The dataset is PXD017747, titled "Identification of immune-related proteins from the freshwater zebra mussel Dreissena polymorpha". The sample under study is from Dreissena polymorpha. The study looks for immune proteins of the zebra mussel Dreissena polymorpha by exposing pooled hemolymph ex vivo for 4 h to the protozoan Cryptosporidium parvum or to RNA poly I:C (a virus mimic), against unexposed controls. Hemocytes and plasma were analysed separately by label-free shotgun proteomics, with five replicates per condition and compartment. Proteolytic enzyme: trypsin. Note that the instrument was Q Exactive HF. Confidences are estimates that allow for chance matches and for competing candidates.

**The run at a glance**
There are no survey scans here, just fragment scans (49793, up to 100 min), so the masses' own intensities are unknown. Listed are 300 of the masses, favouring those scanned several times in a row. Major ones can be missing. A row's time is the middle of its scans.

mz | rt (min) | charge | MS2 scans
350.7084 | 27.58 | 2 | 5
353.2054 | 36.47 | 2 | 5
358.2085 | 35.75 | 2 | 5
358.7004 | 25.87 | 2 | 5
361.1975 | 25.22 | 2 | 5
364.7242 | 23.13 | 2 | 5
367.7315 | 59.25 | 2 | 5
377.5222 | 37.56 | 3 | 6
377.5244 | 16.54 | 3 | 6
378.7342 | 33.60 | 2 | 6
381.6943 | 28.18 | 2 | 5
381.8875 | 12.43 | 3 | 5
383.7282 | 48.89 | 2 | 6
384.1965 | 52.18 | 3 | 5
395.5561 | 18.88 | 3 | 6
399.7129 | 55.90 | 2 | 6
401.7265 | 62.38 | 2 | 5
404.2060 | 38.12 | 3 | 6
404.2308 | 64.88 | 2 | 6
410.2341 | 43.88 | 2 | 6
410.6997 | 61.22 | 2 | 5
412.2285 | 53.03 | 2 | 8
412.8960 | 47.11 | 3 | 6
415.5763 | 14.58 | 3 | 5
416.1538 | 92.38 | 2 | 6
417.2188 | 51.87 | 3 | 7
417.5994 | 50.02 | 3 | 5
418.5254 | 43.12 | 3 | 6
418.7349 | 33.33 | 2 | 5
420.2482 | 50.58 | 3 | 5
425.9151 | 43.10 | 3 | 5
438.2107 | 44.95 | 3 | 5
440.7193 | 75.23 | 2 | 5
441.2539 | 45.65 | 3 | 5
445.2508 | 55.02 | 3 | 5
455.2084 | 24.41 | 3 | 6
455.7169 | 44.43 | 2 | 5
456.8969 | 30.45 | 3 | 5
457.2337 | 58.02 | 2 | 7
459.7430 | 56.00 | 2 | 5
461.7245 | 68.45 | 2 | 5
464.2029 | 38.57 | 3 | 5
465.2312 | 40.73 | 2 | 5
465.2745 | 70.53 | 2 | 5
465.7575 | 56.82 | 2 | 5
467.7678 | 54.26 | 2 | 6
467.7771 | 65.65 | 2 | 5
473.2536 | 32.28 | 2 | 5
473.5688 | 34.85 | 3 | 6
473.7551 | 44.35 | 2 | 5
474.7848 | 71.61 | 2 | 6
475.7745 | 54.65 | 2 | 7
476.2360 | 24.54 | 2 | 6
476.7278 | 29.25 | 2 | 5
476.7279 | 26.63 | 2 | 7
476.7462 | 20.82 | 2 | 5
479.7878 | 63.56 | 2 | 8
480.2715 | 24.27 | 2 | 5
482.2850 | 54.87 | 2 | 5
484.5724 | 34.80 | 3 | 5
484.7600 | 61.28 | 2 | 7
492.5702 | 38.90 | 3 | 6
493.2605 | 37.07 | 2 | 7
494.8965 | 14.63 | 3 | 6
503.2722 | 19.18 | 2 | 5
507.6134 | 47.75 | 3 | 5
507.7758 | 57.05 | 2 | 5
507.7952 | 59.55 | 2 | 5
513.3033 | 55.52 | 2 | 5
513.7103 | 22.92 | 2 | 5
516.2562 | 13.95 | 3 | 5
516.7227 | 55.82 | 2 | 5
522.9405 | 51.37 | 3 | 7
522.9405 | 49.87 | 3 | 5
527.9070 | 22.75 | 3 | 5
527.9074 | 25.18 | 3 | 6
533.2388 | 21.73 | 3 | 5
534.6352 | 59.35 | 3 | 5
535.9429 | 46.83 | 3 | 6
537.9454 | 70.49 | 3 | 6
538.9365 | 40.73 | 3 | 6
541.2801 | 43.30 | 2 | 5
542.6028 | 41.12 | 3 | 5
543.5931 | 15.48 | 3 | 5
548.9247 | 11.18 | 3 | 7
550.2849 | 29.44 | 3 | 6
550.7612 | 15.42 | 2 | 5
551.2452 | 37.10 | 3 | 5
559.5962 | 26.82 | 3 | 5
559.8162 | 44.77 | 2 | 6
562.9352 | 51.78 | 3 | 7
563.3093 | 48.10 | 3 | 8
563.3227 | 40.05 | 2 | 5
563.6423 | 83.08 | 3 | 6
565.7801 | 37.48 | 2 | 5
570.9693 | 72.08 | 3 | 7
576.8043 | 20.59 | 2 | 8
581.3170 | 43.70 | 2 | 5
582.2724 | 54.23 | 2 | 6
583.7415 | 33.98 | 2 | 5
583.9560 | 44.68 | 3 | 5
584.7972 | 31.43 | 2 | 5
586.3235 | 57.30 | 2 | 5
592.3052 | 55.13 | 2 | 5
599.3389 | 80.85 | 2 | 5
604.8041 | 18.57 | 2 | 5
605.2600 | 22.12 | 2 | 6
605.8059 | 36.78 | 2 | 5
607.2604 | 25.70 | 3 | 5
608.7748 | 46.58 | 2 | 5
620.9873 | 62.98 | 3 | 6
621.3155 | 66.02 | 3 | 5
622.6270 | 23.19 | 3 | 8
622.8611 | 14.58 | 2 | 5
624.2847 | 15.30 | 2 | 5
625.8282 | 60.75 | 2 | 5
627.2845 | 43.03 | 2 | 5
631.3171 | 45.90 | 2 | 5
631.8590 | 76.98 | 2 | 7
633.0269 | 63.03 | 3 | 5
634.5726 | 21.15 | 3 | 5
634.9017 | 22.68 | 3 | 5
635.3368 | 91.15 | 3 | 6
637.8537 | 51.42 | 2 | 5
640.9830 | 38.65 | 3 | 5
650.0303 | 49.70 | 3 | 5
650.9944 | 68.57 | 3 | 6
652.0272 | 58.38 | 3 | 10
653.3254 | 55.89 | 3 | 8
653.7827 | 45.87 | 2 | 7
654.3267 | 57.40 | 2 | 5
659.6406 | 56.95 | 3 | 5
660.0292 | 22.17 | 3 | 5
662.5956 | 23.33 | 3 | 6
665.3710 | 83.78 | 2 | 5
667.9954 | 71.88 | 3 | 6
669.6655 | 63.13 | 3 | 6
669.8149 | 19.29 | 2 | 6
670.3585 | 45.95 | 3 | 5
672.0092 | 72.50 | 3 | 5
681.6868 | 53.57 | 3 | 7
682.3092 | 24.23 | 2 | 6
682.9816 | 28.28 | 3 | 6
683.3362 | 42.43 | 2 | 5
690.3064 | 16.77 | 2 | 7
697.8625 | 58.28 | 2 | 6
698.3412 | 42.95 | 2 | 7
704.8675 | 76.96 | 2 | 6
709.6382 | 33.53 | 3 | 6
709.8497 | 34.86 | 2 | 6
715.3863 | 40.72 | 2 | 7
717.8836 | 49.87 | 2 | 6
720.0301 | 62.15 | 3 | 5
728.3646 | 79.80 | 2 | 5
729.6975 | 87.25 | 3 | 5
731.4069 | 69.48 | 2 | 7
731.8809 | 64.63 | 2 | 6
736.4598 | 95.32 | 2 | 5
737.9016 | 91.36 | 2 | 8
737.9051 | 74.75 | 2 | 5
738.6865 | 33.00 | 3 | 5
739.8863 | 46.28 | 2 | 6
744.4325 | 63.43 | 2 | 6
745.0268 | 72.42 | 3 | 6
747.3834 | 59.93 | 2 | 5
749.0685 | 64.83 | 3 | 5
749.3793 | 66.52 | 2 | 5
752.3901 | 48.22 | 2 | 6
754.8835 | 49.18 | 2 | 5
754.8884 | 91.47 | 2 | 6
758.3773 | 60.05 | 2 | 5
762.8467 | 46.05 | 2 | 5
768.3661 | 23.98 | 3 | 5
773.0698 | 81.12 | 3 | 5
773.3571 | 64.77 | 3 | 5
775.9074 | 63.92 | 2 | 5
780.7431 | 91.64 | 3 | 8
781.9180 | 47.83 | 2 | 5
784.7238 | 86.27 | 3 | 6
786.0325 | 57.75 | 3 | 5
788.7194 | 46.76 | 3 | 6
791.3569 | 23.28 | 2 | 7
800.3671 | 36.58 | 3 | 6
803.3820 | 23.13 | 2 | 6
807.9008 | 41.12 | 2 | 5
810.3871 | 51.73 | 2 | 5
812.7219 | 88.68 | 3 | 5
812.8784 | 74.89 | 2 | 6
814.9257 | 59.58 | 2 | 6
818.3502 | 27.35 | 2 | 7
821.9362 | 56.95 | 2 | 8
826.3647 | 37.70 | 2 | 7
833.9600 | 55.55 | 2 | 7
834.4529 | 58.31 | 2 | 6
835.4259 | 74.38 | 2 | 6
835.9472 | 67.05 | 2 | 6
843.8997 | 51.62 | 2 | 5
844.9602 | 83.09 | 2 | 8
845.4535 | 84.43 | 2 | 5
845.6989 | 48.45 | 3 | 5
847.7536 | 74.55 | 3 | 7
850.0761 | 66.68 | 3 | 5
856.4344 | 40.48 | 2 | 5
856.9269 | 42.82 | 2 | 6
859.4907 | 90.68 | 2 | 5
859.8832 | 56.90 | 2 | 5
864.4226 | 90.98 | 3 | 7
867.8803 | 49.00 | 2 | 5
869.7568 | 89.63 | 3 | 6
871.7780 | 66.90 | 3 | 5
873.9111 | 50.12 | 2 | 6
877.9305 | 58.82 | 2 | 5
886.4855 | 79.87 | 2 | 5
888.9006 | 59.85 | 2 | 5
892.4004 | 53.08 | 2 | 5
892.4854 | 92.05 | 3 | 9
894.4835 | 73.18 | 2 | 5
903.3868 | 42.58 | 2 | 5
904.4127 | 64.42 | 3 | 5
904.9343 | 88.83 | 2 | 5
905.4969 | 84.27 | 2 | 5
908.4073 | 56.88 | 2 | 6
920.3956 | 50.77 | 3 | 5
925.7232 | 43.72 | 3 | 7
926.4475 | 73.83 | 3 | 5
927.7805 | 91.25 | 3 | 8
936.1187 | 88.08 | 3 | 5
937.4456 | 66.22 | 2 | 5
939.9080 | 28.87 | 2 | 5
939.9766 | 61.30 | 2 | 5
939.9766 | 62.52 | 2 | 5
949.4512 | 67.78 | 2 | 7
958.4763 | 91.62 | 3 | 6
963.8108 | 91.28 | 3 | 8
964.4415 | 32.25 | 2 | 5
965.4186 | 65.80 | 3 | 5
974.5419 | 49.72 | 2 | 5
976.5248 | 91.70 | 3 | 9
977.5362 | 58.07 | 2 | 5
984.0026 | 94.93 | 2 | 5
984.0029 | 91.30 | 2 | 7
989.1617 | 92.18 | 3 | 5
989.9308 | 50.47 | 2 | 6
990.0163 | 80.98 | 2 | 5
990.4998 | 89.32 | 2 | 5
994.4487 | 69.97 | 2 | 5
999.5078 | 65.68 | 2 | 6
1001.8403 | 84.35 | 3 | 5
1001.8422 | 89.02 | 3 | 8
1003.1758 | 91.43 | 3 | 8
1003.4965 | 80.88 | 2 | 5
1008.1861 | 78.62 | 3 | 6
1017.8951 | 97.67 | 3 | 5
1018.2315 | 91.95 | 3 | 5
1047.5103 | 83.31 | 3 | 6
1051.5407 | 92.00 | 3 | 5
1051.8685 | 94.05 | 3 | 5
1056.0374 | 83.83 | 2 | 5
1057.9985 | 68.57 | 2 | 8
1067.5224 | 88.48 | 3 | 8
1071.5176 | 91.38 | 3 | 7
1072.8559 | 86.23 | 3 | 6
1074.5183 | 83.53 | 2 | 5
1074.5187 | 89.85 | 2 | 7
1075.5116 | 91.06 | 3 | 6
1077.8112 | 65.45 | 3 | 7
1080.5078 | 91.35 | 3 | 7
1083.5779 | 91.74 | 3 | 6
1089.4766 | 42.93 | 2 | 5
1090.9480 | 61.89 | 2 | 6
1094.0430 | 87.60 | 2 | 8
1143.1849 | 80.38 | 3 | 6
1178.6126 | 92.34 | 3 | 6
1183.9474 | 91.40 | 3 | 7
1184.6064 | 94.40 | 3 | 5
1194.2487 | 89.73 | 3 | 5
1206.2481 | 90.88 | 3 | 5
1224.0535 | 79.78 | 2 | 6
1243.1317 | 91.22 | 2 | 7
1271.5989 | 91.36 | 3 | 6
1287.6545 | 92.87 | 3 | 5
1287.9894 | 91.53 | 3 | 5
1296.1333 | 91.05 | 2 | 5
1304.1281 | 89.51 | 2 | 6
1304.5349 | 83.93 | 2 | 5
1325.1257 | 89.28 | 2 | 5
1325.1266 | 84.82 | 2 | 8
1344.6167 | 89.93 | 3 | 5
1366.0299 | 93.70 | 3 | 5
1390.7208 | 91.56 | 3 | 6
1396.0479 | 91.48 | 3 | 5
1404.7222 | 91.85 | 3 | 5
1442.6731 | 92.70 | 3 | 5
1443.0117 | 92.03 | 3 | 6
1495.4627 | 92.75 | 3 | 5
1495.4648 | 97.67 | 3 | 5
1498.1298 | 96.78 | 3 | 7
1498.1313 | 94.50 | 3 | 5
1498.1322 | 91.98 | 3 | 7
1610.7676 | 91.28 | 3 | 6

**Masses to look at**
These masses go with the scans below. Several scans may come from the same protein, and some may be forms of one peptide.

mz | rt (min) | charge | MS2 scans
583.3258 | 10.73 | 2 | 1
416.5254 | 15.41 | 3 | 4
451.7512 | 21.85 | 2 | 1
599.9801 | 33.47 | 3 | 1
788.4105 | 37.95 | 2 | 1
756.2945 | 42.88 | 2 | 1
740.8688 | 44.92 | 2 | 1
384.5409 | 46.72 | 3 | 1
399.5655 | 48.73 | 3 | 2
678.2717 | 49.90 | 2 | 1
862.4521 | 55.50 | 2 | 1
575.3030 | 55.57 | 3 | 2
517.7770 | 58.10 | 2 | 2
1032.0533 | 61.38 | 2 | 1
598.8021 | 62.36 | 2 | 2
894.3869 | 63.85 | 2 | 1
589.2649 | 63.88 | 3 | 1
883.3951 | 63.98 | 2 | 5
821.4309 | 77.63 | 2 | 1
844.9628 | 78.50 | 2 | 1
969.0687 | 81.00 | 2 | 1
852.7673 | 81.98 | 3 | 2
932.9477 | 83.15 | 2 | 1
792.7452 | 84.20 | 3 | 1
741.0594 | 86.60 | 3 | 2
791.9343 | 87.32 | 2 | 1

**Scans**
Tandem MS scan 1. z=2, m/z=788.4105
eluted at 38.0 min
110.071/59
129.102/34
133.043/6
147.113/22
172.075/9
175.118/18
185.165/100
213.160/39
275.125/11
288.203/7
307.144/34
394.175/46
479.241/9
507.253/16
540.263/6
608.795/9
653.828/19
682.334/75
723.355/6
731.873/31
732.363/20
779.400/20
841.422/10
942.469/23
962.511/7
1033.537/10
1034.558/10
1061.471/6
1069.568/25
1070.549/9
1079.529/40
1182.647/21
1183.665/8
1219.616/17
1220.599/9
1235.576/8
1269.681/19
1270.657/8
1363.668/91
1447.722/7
Best hit: LVGSGEAIRGEISC(+57.02)K
ID confidence: 0.99
Protein: Inorganic pyrophosphatase (DPMN_024284, A0A9D4LPG1)
Peak labels: y1-H2O+ at 129.102, Imm-C(cam) at 133.043, y1+ at 147.113, a2+ at 185.165, b2+ at 213.160, y2+ at 307.144, y3+ at 394.175, y4+ at 507.253, y12++ at 653.828, y13++ at 682.334, y14-NH3++ at 723.355, y14++ at 731.873, p-H2O++ at 779.400, y8+ at 962.511, y9+ at 1033.537, b11+ at 1069.568, b12+ at 1182.647, y11+ at 1219.616, b13+ at 1269.681, y13+ at 1363.668

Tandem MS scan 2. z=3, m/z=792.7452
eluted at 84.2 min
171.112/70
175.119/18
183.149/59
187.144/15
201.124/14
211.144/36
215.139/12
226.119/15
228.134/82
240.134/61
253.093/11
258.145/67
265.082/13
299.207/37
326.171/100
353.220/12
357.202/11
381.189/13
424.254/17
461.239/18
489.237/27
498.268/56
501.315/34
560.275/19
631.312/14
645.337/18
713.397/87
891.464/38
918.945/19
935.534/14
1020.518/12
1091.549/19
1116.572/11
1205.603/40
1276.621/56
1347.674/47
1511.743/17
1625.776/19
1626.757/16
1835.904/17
Best hit: AVGVTLPLDYAANAEVFFHDKV
ID confidence: 0.99
Protein: N-acetyl-D-glucosamine kinase (DPMN_166850, A0A9D4F3B6)
Peak labels: b2+ at 171.112, b3+ at 228.134, int. GVT-H2O at 240.134, int. GVT at 258.145, int. PLD at 326.171, int. HDK at 381.189, int. PLDY at 489.237, y4+ at 498.268, int. PLDYA at 560.275, int. PLDYAA at 631.312, y5+ at 645.337, y7+ at 891.464, y8+ at 1020.518, y9+ at 1091.549, y10+ at 1205.603, y11+ at 1276.621, y12+ at 1347.674, y14+ at 1625.776, y16+ at 1835.904

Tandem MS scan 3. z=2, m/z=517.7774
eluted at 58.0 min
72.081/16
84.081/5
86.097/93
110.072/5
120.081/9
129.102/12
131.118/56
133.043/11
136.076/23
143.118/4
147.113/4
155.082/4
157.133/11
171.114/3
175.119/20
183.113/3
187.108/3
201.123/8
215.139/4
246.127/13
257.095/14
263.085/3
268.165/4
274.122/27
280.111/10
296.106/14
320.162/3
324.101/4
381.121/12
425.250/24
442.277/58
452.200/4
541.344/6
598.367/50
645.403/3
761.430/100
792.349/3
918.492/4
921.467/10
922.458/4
Best hit: LC(+57.02)YGVPGLR
ID confidence: 0.99
Protein: DUF4773 domain-containing protein (DPMN_181113, A0A9D4DBQ6)
Peak labels: Imm-V at 72.081, Imm-L/I at 86.097, Imm-C(cam) at 133.043, Imm-Y at 136.076, int. GL-CO at 143.118, int. PG at 155.082, int. GL at 171.114, y1+ at 175.119, a2+ at 246.127, int. PGL at 268.165, b2+ at 274.122, int. C(+57.02)Y-CO at 296.106, int. YGV at 320.162, int. C(+57.02)Y at 324.101, int. C(+57.02)YG at 381.121, y4-NH3+ at 425.250, y4+ at 442.277, y5+ at 541.344, y6+ at 598.367, y7+ at 761.430, y8+ at 921.467

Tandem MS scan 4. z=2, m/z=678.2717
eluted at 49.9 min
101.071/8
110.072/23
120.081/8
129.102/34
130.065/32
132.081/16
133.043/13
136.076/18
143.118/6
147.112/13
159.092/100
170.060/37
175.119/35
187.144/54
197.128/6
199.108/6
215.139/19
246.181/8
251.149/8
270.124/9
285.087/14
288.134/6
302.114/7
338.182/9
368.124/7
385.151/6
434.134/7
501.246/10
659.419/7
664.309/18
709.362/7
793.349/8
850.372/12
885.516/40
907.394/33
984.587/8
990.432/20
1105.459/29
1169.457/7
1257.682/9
Best hit: WDM(+15.99)GGEYYYR
ID confidence: 0.99
Protein: MIB/HERC2 domain-containing protein (DPMN_061414, A0A9D4HIF4)
Peak labels: Imm-Y at 136.076, Imm-W at 159.092, y1+ at 175.119, b2+ at 302.114, y2+ at 338.182, b3-CH4SO+ at 385.151, y3+ at 501.246, y4+ at 664.309, y5+ at 793.349, y6+ at 850.372, y7+ at 907.394, y8-CH4SO+ at 990.432, y9-CH4SO+ at 1105.459, y9+ at 1169.457

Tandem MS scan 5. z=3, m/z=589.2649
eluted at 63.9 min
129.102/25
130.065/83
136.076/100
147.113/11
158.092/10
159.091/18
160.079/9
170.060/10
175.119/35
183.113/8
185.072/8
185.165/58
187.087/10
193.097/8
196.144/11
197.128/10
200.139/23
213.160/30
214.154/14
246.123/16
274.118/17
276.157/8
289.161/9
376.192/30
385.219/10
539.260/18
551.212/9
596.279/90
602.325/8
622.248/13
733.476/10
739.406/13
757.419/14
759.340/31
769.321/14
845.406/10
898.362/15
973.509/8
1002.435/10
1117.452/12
Best hit: LVSWYDNEYGYSNR
ID confidence: 0.99
Protein: Glyceraldehyde-3-phosphate dehydrogenase (DPMN_123012, A0A9D4GTI0)
Peak labels: Imm-Y at 136.076, y1-NH3+ at 158.092, Imm-W at 159.091, y1+ at 175.119, a2+ at 185.165, b2+ at 213.160, int. SW-CO at 246.123, int. SW at 274.118, y2+ at 289.161, y3+ at 376.192, y4+ at 539.260, y5+ at 596.279, y6+ at 759.340, y8+ at 1002.435, y9+ at 1117.452
Another precursor seems to contribute: RIDIGTTIEFAC(+57.02)DEK, 3+, precursor 589.96. Ions: y1+ at 147.113, y2+ at 276.157, b3+ at 385.219, y4+ at 551.212, y5+ at 622.248, b7+ at 757.419, y6+ at 769.321, y7+ at 898.362

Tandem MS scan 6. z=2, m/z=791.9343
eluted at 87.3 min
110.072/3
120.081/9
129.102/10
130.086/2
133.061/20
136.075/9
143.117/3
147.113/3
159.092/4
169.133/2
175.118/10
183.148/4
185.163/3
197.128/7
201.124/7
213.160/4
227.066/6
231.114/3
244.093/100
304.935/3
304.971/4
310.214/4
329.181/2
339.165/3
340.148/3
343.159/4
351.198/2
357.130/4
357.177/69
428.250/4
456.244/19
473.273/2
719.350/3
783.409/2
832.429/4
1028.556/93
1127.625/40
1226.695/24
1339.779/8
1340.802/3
Best hit: DQLVVPVIYFYAR
ID confidence: 0.99
Protein: C1q domain-containing protein (DPMN_190397, A0A9D4DU40)
Peak labels: Imm-F at 120.081, Imm-Y at 136.075, int. VP-CO at 169.133, y1+ at 175.118, int. LV-CO at 185.163, int. VP at 197.128, int. LV at 213.160, b2-NH3+ at 227.066, b2+ at 244.093, int. PVI at 310.214, a3+ at 329.181, b3-H2O+ at 339.165, b3-NH3+ at 340.148, b3+ at 357.177, a4+ at 428.250, b4+ at 456.244, int. PVIY at 473.273, y5+ at 719.350, int. PVIYFY at 783.409, y6+ at 832.429, y8+ at 1028.556, y9+ at 1127.625, y10+ at 1226.695, y11+ at 1339.779

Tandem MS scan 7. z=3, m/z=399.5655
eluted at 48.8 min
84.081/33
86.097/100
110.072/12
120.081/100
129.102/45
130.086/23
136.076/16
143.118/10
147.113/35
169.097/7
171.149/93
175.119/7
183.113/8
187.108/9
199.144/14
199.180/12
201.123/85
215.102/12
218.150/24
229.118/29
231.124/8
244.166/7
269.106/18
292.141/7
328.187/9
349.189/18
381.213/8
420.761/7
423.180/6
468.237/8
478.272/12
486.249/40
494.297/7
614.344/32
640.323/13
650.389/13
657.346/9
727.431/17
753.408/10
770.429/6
Best hit: (+43.01)-VVDLIKHMAK
ID confidence: 0.80
Protein: Glyceraldehyde-3-phosphate dehydrogenase (DPMN_123012, A0A9D4GTI0), if the peptide is right
Peak labels: Imm-K-NH3 at 84.081, Imm-L/I at 86.097, Imm-H at 110.072, y1-H2O+ at 129.102, y1-NH3+ at 130.086, y1+ at 147.113, int. VD-CO at 187.108, y2-NH3+ at 201.123, int. VD at 215.102, y2+ at 218.150, int. DL at 229.118, int. HM at 269.106, int. VDL at 328.187, y3+ at 349.189, y7++ at 420.761, y4-H2O+ at 468.237, y8++ at 478.272, y4+ at 486.249, y5+ at 614.344, y6+ at 727.431

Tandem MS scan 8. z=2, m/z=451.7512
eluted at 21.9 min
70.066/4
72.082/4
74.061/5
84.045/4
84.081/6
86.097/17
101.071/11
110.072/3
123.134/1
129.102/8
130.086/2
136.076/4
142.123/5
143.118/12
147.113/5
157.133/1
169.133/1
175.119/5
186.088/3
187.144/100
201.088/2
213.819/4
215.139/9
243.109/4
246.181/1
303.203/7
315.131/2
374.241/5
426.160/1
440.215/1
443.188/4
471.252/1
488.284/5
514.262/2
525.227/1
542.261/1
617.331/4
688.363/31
Best hit: TIAENAGVK
ID confidence: 0.99
Protein: T-complex protein 1 subunit theta (DPMN_046421, A0A9D4I0I3)
Peak labels: Imm-V at 72.082, a1+ at 74.061, Imm-E-H2O at 84.045, Imm-K-NH3 at 84.081, Imm-L/I at 86.097, y1-H2O+ at 129.102, y1-NH3+ at 130.086, y1+ at 147.113, int. NA at 186.088, a2+ at 187.144, int. AE at 201.088, b2+ at 215.139, int. NAG at 243.109, y2+ at 246.181, y3+ at 303.203, int. AEN at 315.131, y4+ at 374.241, y5-NH3+ at 471.252, y5+ at 488.284, y6+ at 617.331, y7+ at 688.363

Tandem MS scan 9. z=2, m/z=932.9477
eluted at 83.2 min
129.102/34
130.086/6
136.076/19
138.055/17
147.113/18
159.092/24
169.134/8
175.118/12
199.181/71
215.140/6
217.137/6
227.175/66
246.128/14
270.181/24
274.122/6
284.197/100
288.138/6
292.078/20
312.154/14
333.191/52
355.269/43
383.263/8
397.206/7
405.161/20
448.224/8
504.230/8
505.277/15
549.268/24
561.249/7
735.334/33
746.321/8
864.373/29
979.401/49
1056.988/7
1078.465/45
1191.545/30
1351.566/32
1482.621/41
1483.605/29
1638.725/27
Best hit: ILGVMC(+57.02)LVDEGETDWK
ID confidence: 0.99
Protein: Inorganic pyrophosphatase (DPMN_024284, A0A9D4LPG1)
Peak labels: y1-H2O+ at 129.102, y1-NH3+ at 130.086, y1+ at 147.113, Imm-W at 159.092, a2+ at 199.181, b2+ at 227.175, int. C(+57.02)L-CO at 246.128, int. LGV at 270.181, int. C(+57.02)L at 274.122, b3+ at 284.197, int. GVM at 288.138, int. MC(+57.02) at 292.078, y2+ at 333.191, a4+ at 355.269, b4+ at 383.263, int. MC(+57.02)L at 405.161, y3+ at 448.224, int. VMC(+57.02)L at 504.230, y4+ at 549.268, y6+ at 735.334, y7+ at 864.373, y8+ at 979.401, y9+ at 1078.465, y10+ at 1191.545, y11+ at 1351.566, y12+ at 1482.621, y14+ at 1638.725

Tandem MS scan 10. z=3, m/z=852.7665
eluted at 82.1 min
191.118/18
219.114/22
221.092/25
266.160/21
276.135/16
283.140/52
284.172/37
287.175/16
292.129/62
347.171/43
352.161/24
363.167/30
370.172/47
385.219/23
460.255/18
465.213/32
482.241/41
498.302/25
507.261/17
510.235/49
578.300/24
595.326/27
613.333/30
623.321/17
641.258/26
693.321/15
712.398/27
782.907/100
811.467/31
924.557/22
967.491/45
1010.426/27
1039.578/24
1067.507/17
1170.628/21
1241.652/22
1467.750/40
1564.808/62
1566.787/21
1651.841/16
Best hit: FAYGAIPGQSPPEAMDIVVDLTHK
ID confidence: 0.75
Peak labels: a2+ at 191.118, b2+ at 219.114, int. YG at 221.092, y2-H2O+ at 266.160, int. PGQ at 283.140, y2+ at 284.172, int. AYG at 292.129, int. AYGA at 363.167, int. PGQS at 370.172, y3+ at 385.219, a5+ at 482.241, y4+ at 498.302, b5+ at 510.235, y5-H2O+ at 595.326, y5+ at 613.333, b6+ at 623.321, int. PPEAMD at 641.258, y6+ at 712.398, y14++ at 782.907, y7+ at 811.467, y8+ at 924.557, y18++ at 967.491, y9+ at 1039.578, y10+ at 1170.628, y11+ at 1241.652, y13+ at 1467.750, y14+ at 1564.808, y15+ at 1651.841

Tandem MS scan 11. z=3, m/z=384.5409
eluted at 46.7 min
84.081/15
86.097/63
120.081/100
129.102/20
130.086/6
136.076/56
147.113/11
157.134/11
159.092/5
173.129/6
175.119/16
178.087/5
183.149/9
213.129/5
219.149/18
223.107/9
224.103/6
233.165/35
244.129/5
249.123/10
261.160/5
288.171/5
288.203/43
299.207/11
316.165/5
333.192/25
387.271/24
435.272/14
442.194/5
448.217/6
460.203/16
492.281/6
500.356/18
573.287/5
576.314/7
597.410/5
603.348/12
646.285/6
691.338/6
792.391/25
Best hit: VFITDKDWK
ID confidence: 0.99
Protein: Inorganic pyrophosphatase (DPMN_024284, A0A9D4LPG1)
Peak labels: Imm-K-NH3 at 84.081, Imm-L/I at 86.097, Imm-F at 120.081, y1-H2O+ at 129.102, y1-NH3+ at 130.086, y1+ at 147.113, Imm-W at 159.092, a2+ at 219.149, int. FI-CO at 233.165, int. DK at 244.129, int. FI at 261.160, y2-NH3+ at 316.165, y2+ at 333.192, y3+ at 448.217, int. TDKD at 460.203, b5+ at 576.314, y5+ at 691.338, y6+ at 792.391

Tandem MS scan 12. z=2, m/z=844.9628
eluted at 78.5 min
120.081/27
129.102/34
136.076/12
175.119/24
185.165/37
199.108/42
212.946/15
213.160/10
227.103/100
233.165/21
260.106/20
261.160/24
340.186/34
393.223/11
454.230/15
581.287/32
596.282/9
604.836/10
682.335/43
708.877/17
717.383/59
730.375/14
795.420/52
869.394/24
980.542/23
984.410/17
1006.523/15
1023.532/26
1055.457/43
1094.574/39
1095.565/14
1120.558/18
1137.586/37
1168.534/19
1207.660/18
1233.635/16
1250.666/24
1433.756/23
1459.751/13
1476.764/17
Best hit: VIPELNGK(+43.01)LTGMAFR
ID confidence: 0.85
Protein: Glyceraldehyde-3-phosphate dehydrogenase (DPMN_123012, A0A9D4GTI0)
Peak labels: Imm-F at 120.081, y1+ at 175.119, a2+ at 185.165, b2+ at 213.160, int. GMA at 260.106, int. IPE at 340.186, y3+ at 393.223, int. PELN at 454.230, y5+ at 581.287, y6+ at 682.335, y13-NH3++ at 730.375, y7+ at 795.420, y9-NH3+ at 1006.523, y9+ at 1023.532, y10-NH3+ at 1120.558, y10+ at 1137.586, y11-NH3+ at 1233.635, y11+ at 1250.666, y13+ at 1476.764

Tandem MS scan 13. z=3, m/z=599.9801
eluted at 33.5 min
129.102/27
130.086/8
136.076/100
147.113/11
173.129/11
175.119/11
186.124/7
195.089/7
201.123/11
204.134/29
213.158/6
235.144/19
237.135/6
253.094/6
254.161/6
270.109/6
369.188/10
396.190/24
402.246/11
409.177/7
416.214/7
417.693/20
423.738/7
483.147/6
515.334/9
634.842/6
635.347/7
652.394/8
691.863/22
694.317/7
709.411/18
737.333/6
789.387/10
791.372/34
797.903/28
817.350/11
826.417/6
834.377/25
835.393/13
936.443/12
Best hit: RPDAEYARPVINPDGK
ID confidence: 0.90
Protein: Aldehyde dehydrogenase domain-containing protein (DPMN_053372, A0A9D4HNS4)
Peak labels: y1-H2O+ at 129.102, y1-NH3+ at 130.086, Imm-Y at 136.076, y1+ at 147.113, y2-H2O+ at 186.124, y2+ at 204.134, int. VI at 213.158, b2-NH3+ at 237.135, b2+ at 254.161, int. PDG at 270.109, b3+ at 369.188, y4+ at 416.214, b11++ at 634.842, b11++ 13C at 635.347, b12++ at 691.863, b14-NH3++ at 789.387, b14++ at 797.903, b15++ at 826.417

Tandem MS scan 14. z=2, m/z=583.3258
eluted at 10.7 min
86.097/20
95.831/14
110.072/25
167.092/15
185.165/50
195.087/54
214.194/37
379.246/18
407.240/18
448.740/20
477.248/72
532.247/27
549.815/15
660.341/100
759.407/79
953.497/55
Best hit: VIGHVGEGNRK
ID confidence: 0.90
Protein: Aldehyde dehydrogenase domain-containing protein (DPMN_053372, A0A9D4HNS4)
Peak labels: Imm-L/I at 86.097, Imm-H at 110.072, int. GH-CO at 167.092, a2+ at 185.165, int. GH at 195.087, a4+ at 379.246, b4+ at 407.240, y8++ at 448.740, y9++ at 477.248, y6+ at 660.341, y7+ at 759.407, y9+ at 953.497

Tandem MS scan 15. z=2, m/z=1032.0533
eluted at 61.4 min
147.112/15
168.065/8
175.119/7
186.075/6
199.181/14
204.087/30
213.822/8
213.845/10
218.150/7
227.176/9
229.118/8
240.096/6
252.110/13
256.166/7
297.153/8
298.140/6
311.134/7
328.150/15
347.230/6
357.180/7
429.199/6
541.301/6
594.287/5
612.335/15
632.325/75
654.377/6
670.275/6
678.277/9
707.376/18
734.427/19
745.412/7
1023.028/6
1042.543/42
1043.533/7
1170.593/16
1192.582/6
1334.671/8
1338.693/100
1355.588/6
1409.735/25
Best hit: IIVEQAAPAGAPEALPSSVDK
ID confidence: 0.90
Protein: Inorganic pyrophosphatase (DPMN_024284, A0A9D4LPG1)
Peak labels: y1+ at 147.112, a2+ at 199.181, b2+ at 227.176, int. VE at 229.118, int. APE at 298.140, int. VEQ at 357.180, y6+ at 632.325, b6+ at 654.377, y7+ at 745.412, y10+ at 1042.543, y12+ at 1170.593, y14+ at 1338.693, y15+ at 1409.735

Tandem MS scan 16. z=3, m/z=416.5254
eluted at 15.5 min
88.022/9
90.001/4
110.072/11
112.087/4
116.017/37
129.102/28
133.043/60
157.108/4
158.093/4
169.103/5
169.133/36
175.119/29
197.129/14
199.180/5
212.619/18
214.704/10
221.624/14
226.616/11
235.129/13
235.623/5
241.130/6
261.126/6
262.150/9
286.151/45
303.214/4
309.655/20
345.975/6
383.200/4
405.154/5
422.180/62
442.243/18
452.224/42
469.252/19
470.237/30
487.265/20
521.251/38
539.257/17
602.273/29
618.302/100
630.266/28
Best hit: REPSC(+57.02)PVC(+57.02)SR
ID confidence: 0.99
Protein: C1q domain-containing protein (DPMN_190397, A0A9D4DU40)
Peak labels: Imm-R-NH3 at 112.087, Imm-C(cam) at 133.043, y1-H2O+ at 157.108, y1-NH3+ at 158.093, int. PV-CO at 169.133, y1+ at 175.119, int. PV at 197.129, b4-H2O++ at 226.616, b4++ at 235.623, y4++ at 261.126, y2+ at 262.150, b2+ at 286.151, y5++ at 309.655, b3+ at 383.200, y3-NH3+ at 405.154, y3+ at 422.180, a4+ at 442.243, b4-H2O+ at 452.224, b4+ at 470.237, y4+ at 521.251, a5+ at 602.273, y5+ at 618.302, b5+ at 630.266

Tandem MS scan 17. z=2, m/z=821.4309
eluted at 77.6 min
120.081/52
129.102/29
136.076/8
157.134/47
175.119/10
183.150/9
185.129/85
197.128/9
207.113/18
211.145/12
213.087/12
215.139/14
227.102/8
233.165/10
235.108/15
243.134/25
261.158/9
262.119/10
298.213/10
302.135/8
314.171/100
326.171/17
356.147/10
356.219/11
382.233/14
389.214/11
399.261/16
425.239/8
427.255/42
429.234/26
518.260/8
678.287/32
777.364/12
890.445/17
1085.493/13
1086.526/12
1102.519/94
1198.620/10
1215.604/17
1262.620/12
Best hit: ALEILPDLVC(+57.02)ENQK
ID confidence: 0.99
Protein: T-complex protein 1 subunit theta (DPMN_046421, A0A9D4I0I3)
Peak labels: y1-H2O+ at 129.102, a2+ at 157.134, int. LP-CO at 183.150, b2+ at 185.129, int. LP at 211.145, int. PD at 213.087, int. LE-CO at 215.139, int. LE at 243.134, b3+ at 314.171, int. LPD at 326.171, int. LEI at 356.219, y3+ at 389.214, a4+ at 399.261, int. PDLV at 425.239, b4+ at 427.255, y4+ at 518.260, y5+ at 678.287, y7+ at 890.445, y9-NH3+ at 1085.493, y9+ at 1102.519, y10+ at 1215.604

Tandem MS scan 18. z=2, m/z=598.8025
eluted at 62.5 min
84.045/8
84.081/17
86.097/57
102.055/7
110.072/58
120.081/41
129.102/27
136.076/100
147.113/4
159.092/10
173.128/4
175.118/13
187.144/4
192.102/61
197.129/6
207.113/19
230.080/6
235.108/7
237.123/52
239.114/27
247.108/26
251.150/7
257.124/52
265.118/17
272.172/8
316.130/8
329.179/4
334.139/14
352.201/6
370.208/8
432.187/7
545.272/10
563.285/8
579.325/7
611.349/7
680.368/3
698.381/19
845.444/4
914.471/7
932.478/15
Best hit: YTSFSGALIHT
ID confidence: 0.99
Protein: C1q domain-containing protein (DPMN_190397, A0A9D4DU40)
Peak labels: Imm-L/I at 86.097, y1-H2O+ at 102.055, Imm-H at 110.072, Imm-F at 120.081, Imm-Y at 136.076, int. SF-CO at 207.113, int. SF at 235.108, a2+ at 237.123, y2-H2O+ at 239.114, b2-H2O+ at 247.108, int. IH at 251.150, y2+ at 257.124, b2+ at 265.118, int. SGAL at 329.179, b3-H2O+ at 334.139, y3-H2O+ at 352.201, y3+ at 370.208, y6+ at 611.349, y7-H2O+ at 680.368, y7+ at 698.381, y8+ at 845.444, y9-H2O+ at 914.471, y9+ at 932.478

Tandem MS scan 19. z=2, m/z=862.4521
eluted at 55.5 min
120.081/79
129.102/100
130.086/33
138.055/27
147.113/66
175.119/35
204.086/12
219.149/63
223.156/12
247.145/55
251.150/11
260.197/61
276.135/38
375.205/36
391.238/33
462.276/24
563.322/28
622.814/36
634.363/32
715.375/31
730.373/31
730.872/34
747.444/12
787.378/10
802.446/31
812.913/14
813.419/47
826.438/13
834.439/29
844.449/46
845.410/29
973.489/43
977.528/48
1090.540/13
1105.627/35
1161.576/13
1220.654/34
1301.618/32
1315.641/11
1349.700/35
Best hit: VFQEDKTELATAMIK
ID confidence: 0.99
Protein: C1q domain-containing protein (DPMN_190397, A0A9D4DU40)
Peak labels: Imm-F at 120.081, y1-H2O+ at 129.102, y1-NH3+ at 130.086, y1+ at 147.113, a2+ at 219.149, b2+ at 247.145, y2+ at 260.197, int. FQ at 276.135, b3+ at 375.205, y3+ at 391.238, y4+ at 462.276, y5+ at 563.322, b11-H2O++ at 622.814, y6+ at 634.363, y13-H2O++ at 730.373, y13-NH3++ at 730.872, y7+ at 747.444, y14++ at 812.913, y9+ at 977.528, b9+ at 1090.540, y10+ at 1105.627, b10+ at 1161.576, y11+ at 1220.654, b12-H2O+ at 1315.641, y12+ at 1349.700

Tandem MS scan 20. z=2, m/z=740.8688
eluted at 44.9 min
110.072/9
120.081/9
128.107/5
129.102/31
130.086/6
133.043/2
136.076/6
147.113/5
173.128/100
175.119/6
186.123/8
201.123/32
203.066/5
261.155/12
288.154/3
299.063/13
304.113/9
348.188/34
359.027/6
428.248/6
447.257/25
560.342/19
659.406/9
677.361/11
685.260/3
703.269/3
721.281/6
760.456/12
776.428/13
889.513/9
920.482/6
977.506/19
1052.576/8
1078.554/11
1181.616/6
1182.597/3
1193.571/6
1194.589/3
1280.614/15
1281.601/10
Best hit: SISDTGC(+57.02)TVIVSGGK
ID confidence: 0.99
Protein: T-complex protein 1 subunit theta (DPMN_046421, A0A9D4I0I3)
Peak labels: y1-H2O+ at 129.102, y1-NH3+ at 130.086, Imm-C(cam) at 133.043, y1+ at 147.113, a2+ at 173.128, y2-H2O+ at 186.123, b2+ at 201.123, int. SD at 203.066, y3+ at 261.155, b3+ at 288.154, int. SDT at 304.113, y4+ at 348.188, y5+ at 447.257, y6+ at 560.342, y7+ at 659.406, b7-H2O+ at 703.269, b7+ at 721.281, y8+ at 760.456, y9+ at 920.482, y10+ at 977.506, y11+ at 1078.554, y12+ at 1193.571, y13+ at 1280.614

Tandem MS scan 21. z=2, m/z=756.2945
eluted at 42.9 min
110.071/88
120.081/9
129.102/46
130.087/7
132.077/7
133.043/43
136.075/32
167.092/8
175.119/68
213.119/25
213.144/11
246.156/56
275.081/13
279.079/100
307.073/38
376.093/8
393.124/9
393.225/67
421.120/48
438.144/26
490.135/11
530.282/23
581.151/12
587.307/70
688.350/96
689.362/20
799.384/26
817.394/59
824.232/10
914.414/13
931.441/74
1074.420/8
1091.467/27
Best hit: C(+39.99)YNC(+57.02)NETGHFAR
ID confidence: 0.75
Protein: a variant or close relative of CCHC-type domain-containing protein (DPMN_000110, A0A9D4RP81), if the peptide is right
Peak labels: Imm-H at 110.071, Imm-F at 120.081, Imm-C(cam) at 133.043, Imm-Y at 136.075, y1+ at 175.119, y2+ at 246.156, int. NC(+57.02) at 275.081, a2+ at 279.079, b2+ at 307.073, a3+ at 393.124, y3+ at 393.225, b3+ at 421.120, int. YNC(+57.02) at 438.144, y4+ at 530.282, b4+ at 581.151, y5+ at 587.307, y6+ at 688.350, y7-H2O+ at 799.384, y7+ at 817.394, b6+ at 824.232, y8-NH3+ at 914.414, y8+ at 931.441, y9+ at 1091.467

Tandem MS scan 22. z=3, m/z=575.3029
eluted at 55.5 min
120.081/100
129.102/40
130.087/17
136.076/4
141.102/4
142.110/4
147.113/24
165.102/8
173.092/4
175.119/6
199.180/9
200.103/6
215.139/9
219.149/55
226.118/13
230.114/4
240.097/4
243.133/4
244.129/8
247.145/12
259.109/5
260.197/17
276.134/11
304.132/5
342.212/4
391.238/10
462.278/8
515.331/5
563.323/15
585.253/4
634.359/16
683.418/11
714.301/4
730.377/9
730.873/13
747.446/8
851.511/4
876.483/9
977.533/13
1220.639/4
Same neutral mass as scan 19, at another charge and at about the same time. Shared peaks include that scan's y1+, y2+, y3+, y4+, y5+, y6+, y7+ and y9+.
Best hit: VFQEDKTELATAMIK
ID confidence: 0.99
Protein: C1q domain-containing protein (DPMN_190397, A0A9D4DU40)
Peak labels: Imm-F at 120.081, y1-H2O+ at 129.102, y1-NH3+ at 130.087, y1+ at 147.113, int. AT at 173.092, int. EL-CO at 215.139, a2+ at 219.149, int. EL at 243.133, int. DK at 244.129, b2+ at 247.145, y2+ at 260.197, int. FQ at 276.134, int. TAM at 304.132, y3+ at 391.238, y4+ at 462.278, y5+ at 563.323, y6+ at 634.359, y13-H2O++ at 730.377, y13-NH3++ at 730.873, y7+ at 747.446, y8+ at 876.483, y9+ at 977.533

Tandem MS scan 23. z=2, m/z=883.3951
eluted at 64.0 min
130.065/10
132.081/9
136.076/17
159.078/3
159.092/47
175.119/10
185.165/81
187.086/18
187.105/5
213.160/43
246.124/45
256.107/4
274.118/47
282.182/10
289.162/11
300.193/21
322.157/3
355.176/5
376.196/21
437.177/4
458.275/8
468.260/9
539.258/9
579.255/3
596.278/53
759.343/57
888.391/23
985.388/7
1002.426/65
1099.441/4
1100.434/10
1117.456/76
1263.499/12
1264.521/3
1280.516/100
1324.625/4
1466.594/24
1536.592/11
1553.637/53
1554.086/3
The same neutral mass as scan 5, in a different charge state and at about the same time. Shared peaks include that scan's y1+, y2+, y3+, y4+, y5+, y6+, y8+ and y9+.
Best hit: LVSWYDNEYGYSNR
ID confidence: 0.99
Protein: Glyceraldehyde-3-phosphate dehydrogenase (DPMN_123012, A0A9D4GTI0)
Peak labels: Imm-Y at 136.076, Imm-W at 159.092, y1+ at 175.119, a2+ at 185.165, b2+ at 213.160, int. SW-CO at 246.124, int. SW-H2O at 256.107, int. SW at 274.118, b3-H2O+ at 282.182, y2+ at 289.162, b3+ at 300.193, y3+ at 376.196, b4-H2O+ at 468.260, y4+ at 539.258, y5-NH3+ at 579.255, y5+ at 596.278, y6+ at 759.343, y7+ at 888.391, y8-NH3+ at 985.388, y8+ at 1002.426, y9-H2O+ at 1099.441, y9-NH3+ at 1100.434, y9+ at 1117.456, y10-NH3+ at 1263.499, y10+ at 1280.516, y11+ at 1466.594, y12-NH3+ at 1536.592, y12+ at 1553.637

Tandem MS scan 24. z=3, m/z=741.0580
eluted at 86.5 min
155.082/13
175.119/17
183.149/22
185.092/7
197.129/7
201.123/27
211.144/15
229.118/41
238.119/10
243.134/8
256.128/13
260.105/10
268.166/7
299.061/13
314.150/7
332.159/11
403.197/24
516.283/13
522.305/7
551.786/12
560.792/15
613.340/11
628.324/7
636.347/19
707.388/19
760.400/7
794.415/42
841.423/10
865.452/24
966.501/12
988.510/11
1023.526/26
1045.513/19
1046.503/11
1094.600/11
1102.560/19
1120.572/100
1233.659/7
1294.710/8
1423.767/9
Best hit: VC(+57.02)LELYNINLAQRQVC(+57.02)AR via the M+1 peak
ID confidence: 0.30
Close rivals: TIIC(+57.02)PYGRLPM(+15.99)QGRC(+57.02)IIR via the M+1 peak, 0.15
Protein: DUF4773 domain-containing protein (DPMN_181113, A0A9D4DBQ6), if the peptide is right
Peak labels (best match): y1+ at 175.119, b2+ at 260.105, b13++ at 794.415, y8+ at 988.510, b17++ at 1023.526

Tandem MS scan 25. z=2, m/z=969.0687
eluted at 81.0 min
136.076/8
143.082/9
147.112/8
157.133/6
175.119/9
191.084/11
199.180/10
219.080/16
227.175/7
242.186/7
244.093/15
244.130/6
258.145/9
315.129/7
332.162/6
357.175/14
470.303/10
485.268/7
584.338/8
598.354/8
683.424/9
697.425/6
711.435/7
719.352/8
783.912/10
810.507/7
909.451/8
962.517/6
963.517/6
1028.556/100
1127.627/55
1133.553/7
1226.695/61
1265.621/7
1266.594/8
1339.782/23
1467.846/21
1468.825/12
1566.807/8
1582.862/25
Against scan 6, the neutral mass is about 354.27 Da heavier. The peaks in common include that scan's y1+, y5+, y8+, y9+, y10+ and y11+. Moved by the same mass: scan 6's b2+ to 598.354 (b5+ here), b3+ to 711.435 (b6+ here), b4+ to 810.507 (b7+ here).
Best hit: ILKDQLVVPVIYFYAR
ID confidence: 0.99
Protein: C1q domain-containing protein (DPMN_190397, A0A9D4DU40)
Peak labels: Imm-Y at 136.076, y1+ at 175.119, a2+ at 199.180, b2+ at 227.175, int. LK at 242.186, int. DQ at 244.093, int. KD at 244.130, int. DQL at 357.175, b4+ at 470.303, int. LKDQ at 485.268, b5+ at 598.354, b6+ at 711.435, y5+ at 719.352, b7+ at 810.507, y8+ at 1028.556, y9+ at 1127.627, y10+ at 1226.695, y11+ at 1339.782, y12+ at 1467.846, y13+ at 1582.862

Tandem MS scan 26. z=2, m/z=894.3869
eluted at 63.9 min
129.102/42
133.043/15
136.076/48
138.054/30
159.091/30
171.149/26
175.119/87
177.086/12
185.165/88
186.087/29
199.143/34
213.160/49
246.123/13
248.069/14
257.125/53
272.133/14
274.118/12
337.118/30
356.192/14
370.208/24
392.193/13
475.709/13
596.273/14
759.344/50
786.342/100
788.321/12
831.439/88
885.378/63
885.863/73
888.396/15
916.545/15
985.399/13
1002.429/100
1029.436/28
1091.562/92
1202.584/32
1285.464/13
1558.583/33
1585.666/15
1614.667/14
Best hit: LVSWYDNEYGYSNR plus a sodium ion in place of a proton (+21.982 Da), site not determined
ID confidence: 0.40
Protein: Glyceraldehyde-3-phosphate dehydrogenase (DPMN_123012, A0A9D4GTI0), if the peptide is right
Peak labels: Imm-Y at 136.076, Imm-W at 159.091, y1+ at 175.119, a2+ at 185.165, b2+ at 213.160, int. SW-CO at 246.123, y2-NH3+ at 272.133, int. SW at 274.118, y5+ at 596.273, y6+ at 759.344, b6+ at 786.342, y12++ at 788.321, p-H2O++ at 885.378, p-NH3++ at 885.863, y7+ at 888.396, y8-NH3+ at 985.399, y8+ at 1002.429, b8+ at 1029.436, y10-NH3+ at 1285.464, y12-NH3+ at 1558.583

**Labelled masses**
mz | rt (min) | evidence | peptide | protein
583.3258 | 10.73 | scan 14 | VIGHVGEGNRK | Aldehyde dehydrogenase domain-containing protein (A0A9D4HNS4)
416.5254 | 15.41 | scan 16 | REPSC(+57.02)PVC(+57.02)SR | C1q domain-containing protein (A0A9D4DU40)
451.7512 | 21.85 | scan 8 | TIAENAGVK | T-complex protein 1 subunit theta (A0A9D4I0I3)
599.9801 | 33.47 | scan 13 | RPDAEYARPVINPDGK | Aldehyde dehydrogenase domain-containing protein (A0A9D4HNS4)
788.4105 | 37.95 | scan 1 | LVGSGEAIRGEISC(+57.02)K | Inorganic pyrophosphatase (A0A9D4LPG1)
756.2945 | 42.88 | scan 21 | C(+39.99)YNC(+57.02)NETGHFAR (uncertain) | a variant or close relative of CCHC-type domain-containing protein (A0A9D4RP81), if the peptide is right
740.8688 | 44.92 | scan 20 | SISDTGC(+57.02)TVIVSGGK | T-complex protein 1 subunit theta (A0A9D4I0I3)
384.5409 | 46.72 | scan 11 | VFITDKDWK | Inorganic pyrophosphatase (A0A9D4LPG1)
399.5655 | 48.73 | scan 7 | (+43.01)-VVDLIKHMAK (uncertain) | Glyceraldehyde-3-phosphate dehydrogenase (A0A9D4GTI0), if the peptide is right
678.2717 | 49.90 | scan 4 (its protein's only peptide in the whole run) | WDM(+15.99)GGEYYYR | MIB/HERC2 domain-containing protein (A0A9D4HIF4) (rests on one peptide)
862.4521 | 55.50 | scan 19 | VFQEDKTELATAMIK | C1q domain-containing protein (A0A9D4DU40)
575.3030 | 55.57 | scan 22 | VFQEDKTELATAMIK | C1q domain-containing protein (A0A9D4DU40)
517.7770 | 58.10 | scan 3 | LC(+57.02)YGVPGLR | DUF4773 domain-containing protein (A0A9D4DBQ6)
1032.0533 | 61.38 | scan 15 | IIVEQAAPAGAPEALPSSVDK | Inorganic pyrophosphatase (A0A9D4LPG1)
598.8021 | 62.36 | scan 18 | YTSFSGALIHT | C1q domain-containing protein (A0A9D4DU40)
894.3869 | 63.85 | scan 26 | LVSWYDNEYGYSNR plus a sodium ion in place of a proton (+21.982 Da), site not determined (only a guess) | Glyceraldehyde-3-phosphate dehydrogenase (A0A9D4GTI0), if the peptide is right
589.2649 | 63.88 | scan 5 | LVSWYDNEYGYSNR | Glyceraldehyde-3-phosphate dehydrogenase (A0A9D4GTI0)
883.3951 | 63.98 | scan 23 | LVSWYDNEYGYSNR | Glyceraldehyde-3-phosphate dehydrogenase (A0A9D4GTI0)
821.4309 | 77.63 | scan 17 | ALEILPDLVC(+57.02)ENQK | T-complex protein 1 subunit theta (A0A9D4I0I3)
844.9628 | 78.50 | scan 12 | VIPELNGK(+43.01)LTGMAFR | Glyceraldehyde-3-phosphate dehydrogenase (A0A9D4GTI0)
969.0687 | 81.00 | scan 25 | ILKDQLVVPVIYFYAR | C1q domain-containing protein (A0A9D4DU40)
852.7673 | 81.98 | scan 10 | FAYGAIPGQSPPEAMDIVVDLTHK (uncertain) | -
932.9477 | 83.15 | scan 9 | ILGVMC(+57.02)LVDEGETDWK | Inorganic pyrophosphatase (A0A9D4LPG1)
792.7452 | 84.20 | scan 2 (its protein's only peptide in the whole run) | AVGVTLPLDYAANAEVFFHDKV | N-acetyl-D-glucosamine kinase (A0A9D4F3B6) (rests on one peptide)
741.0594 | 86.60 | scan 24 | VC(+57.02)LELYNINLAQRQVC(+57.02)AR via the M+1 peak (only a guess) | DUF4773 domain-containing protein (A0A9D4DBQ6), if the peptide is right
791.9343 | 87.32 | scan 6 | DQLVVPVIYFYAR | C1q domain-containing protein (A0A9D4DU40)

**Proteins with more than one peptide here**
- Scans 1, 9, 11 and 15: 4 peptides of Inorganic pyrophosphatase (DPMN_024284, A0A9D4LPG1). These scans cover residues 18-26, 141-156, 231-245 and 263-283 of its 292 residues.
- Scans 5, 12 and 23: 2 peptides of Glyceraldehyde-3-phosphate dehydrogenase (DPMN_123012, A0A9D4GTI0). These scans cover residues 220-234 and 310-323 of its 337 residues. Scans 7 and 26 may belong here too.
- Scans 6, 16, 18, 19, 22 and 25: 5 peptides of C1q domain-containing protein (DPMN_190397, A0A9D4DU40). These scans cover residues 21-30, 68-82, 129-144 and 256-266 of its 266 residues.
- Scans 8, 17 and 20: 3 peptides of T-complex protein 1 subunit theta (DPMN_046421, A0A9D4I0I3). These scans cover residues 85-98, 228-242 and 397-405 of its 492 residues.
- Scans 13 and 14: 2 peptides of Aldehyde dehydrogenase domain-containing protein (DPMN_053372, A0A9D4HNS4). These scans cover residues 552-578 of its 822 residues.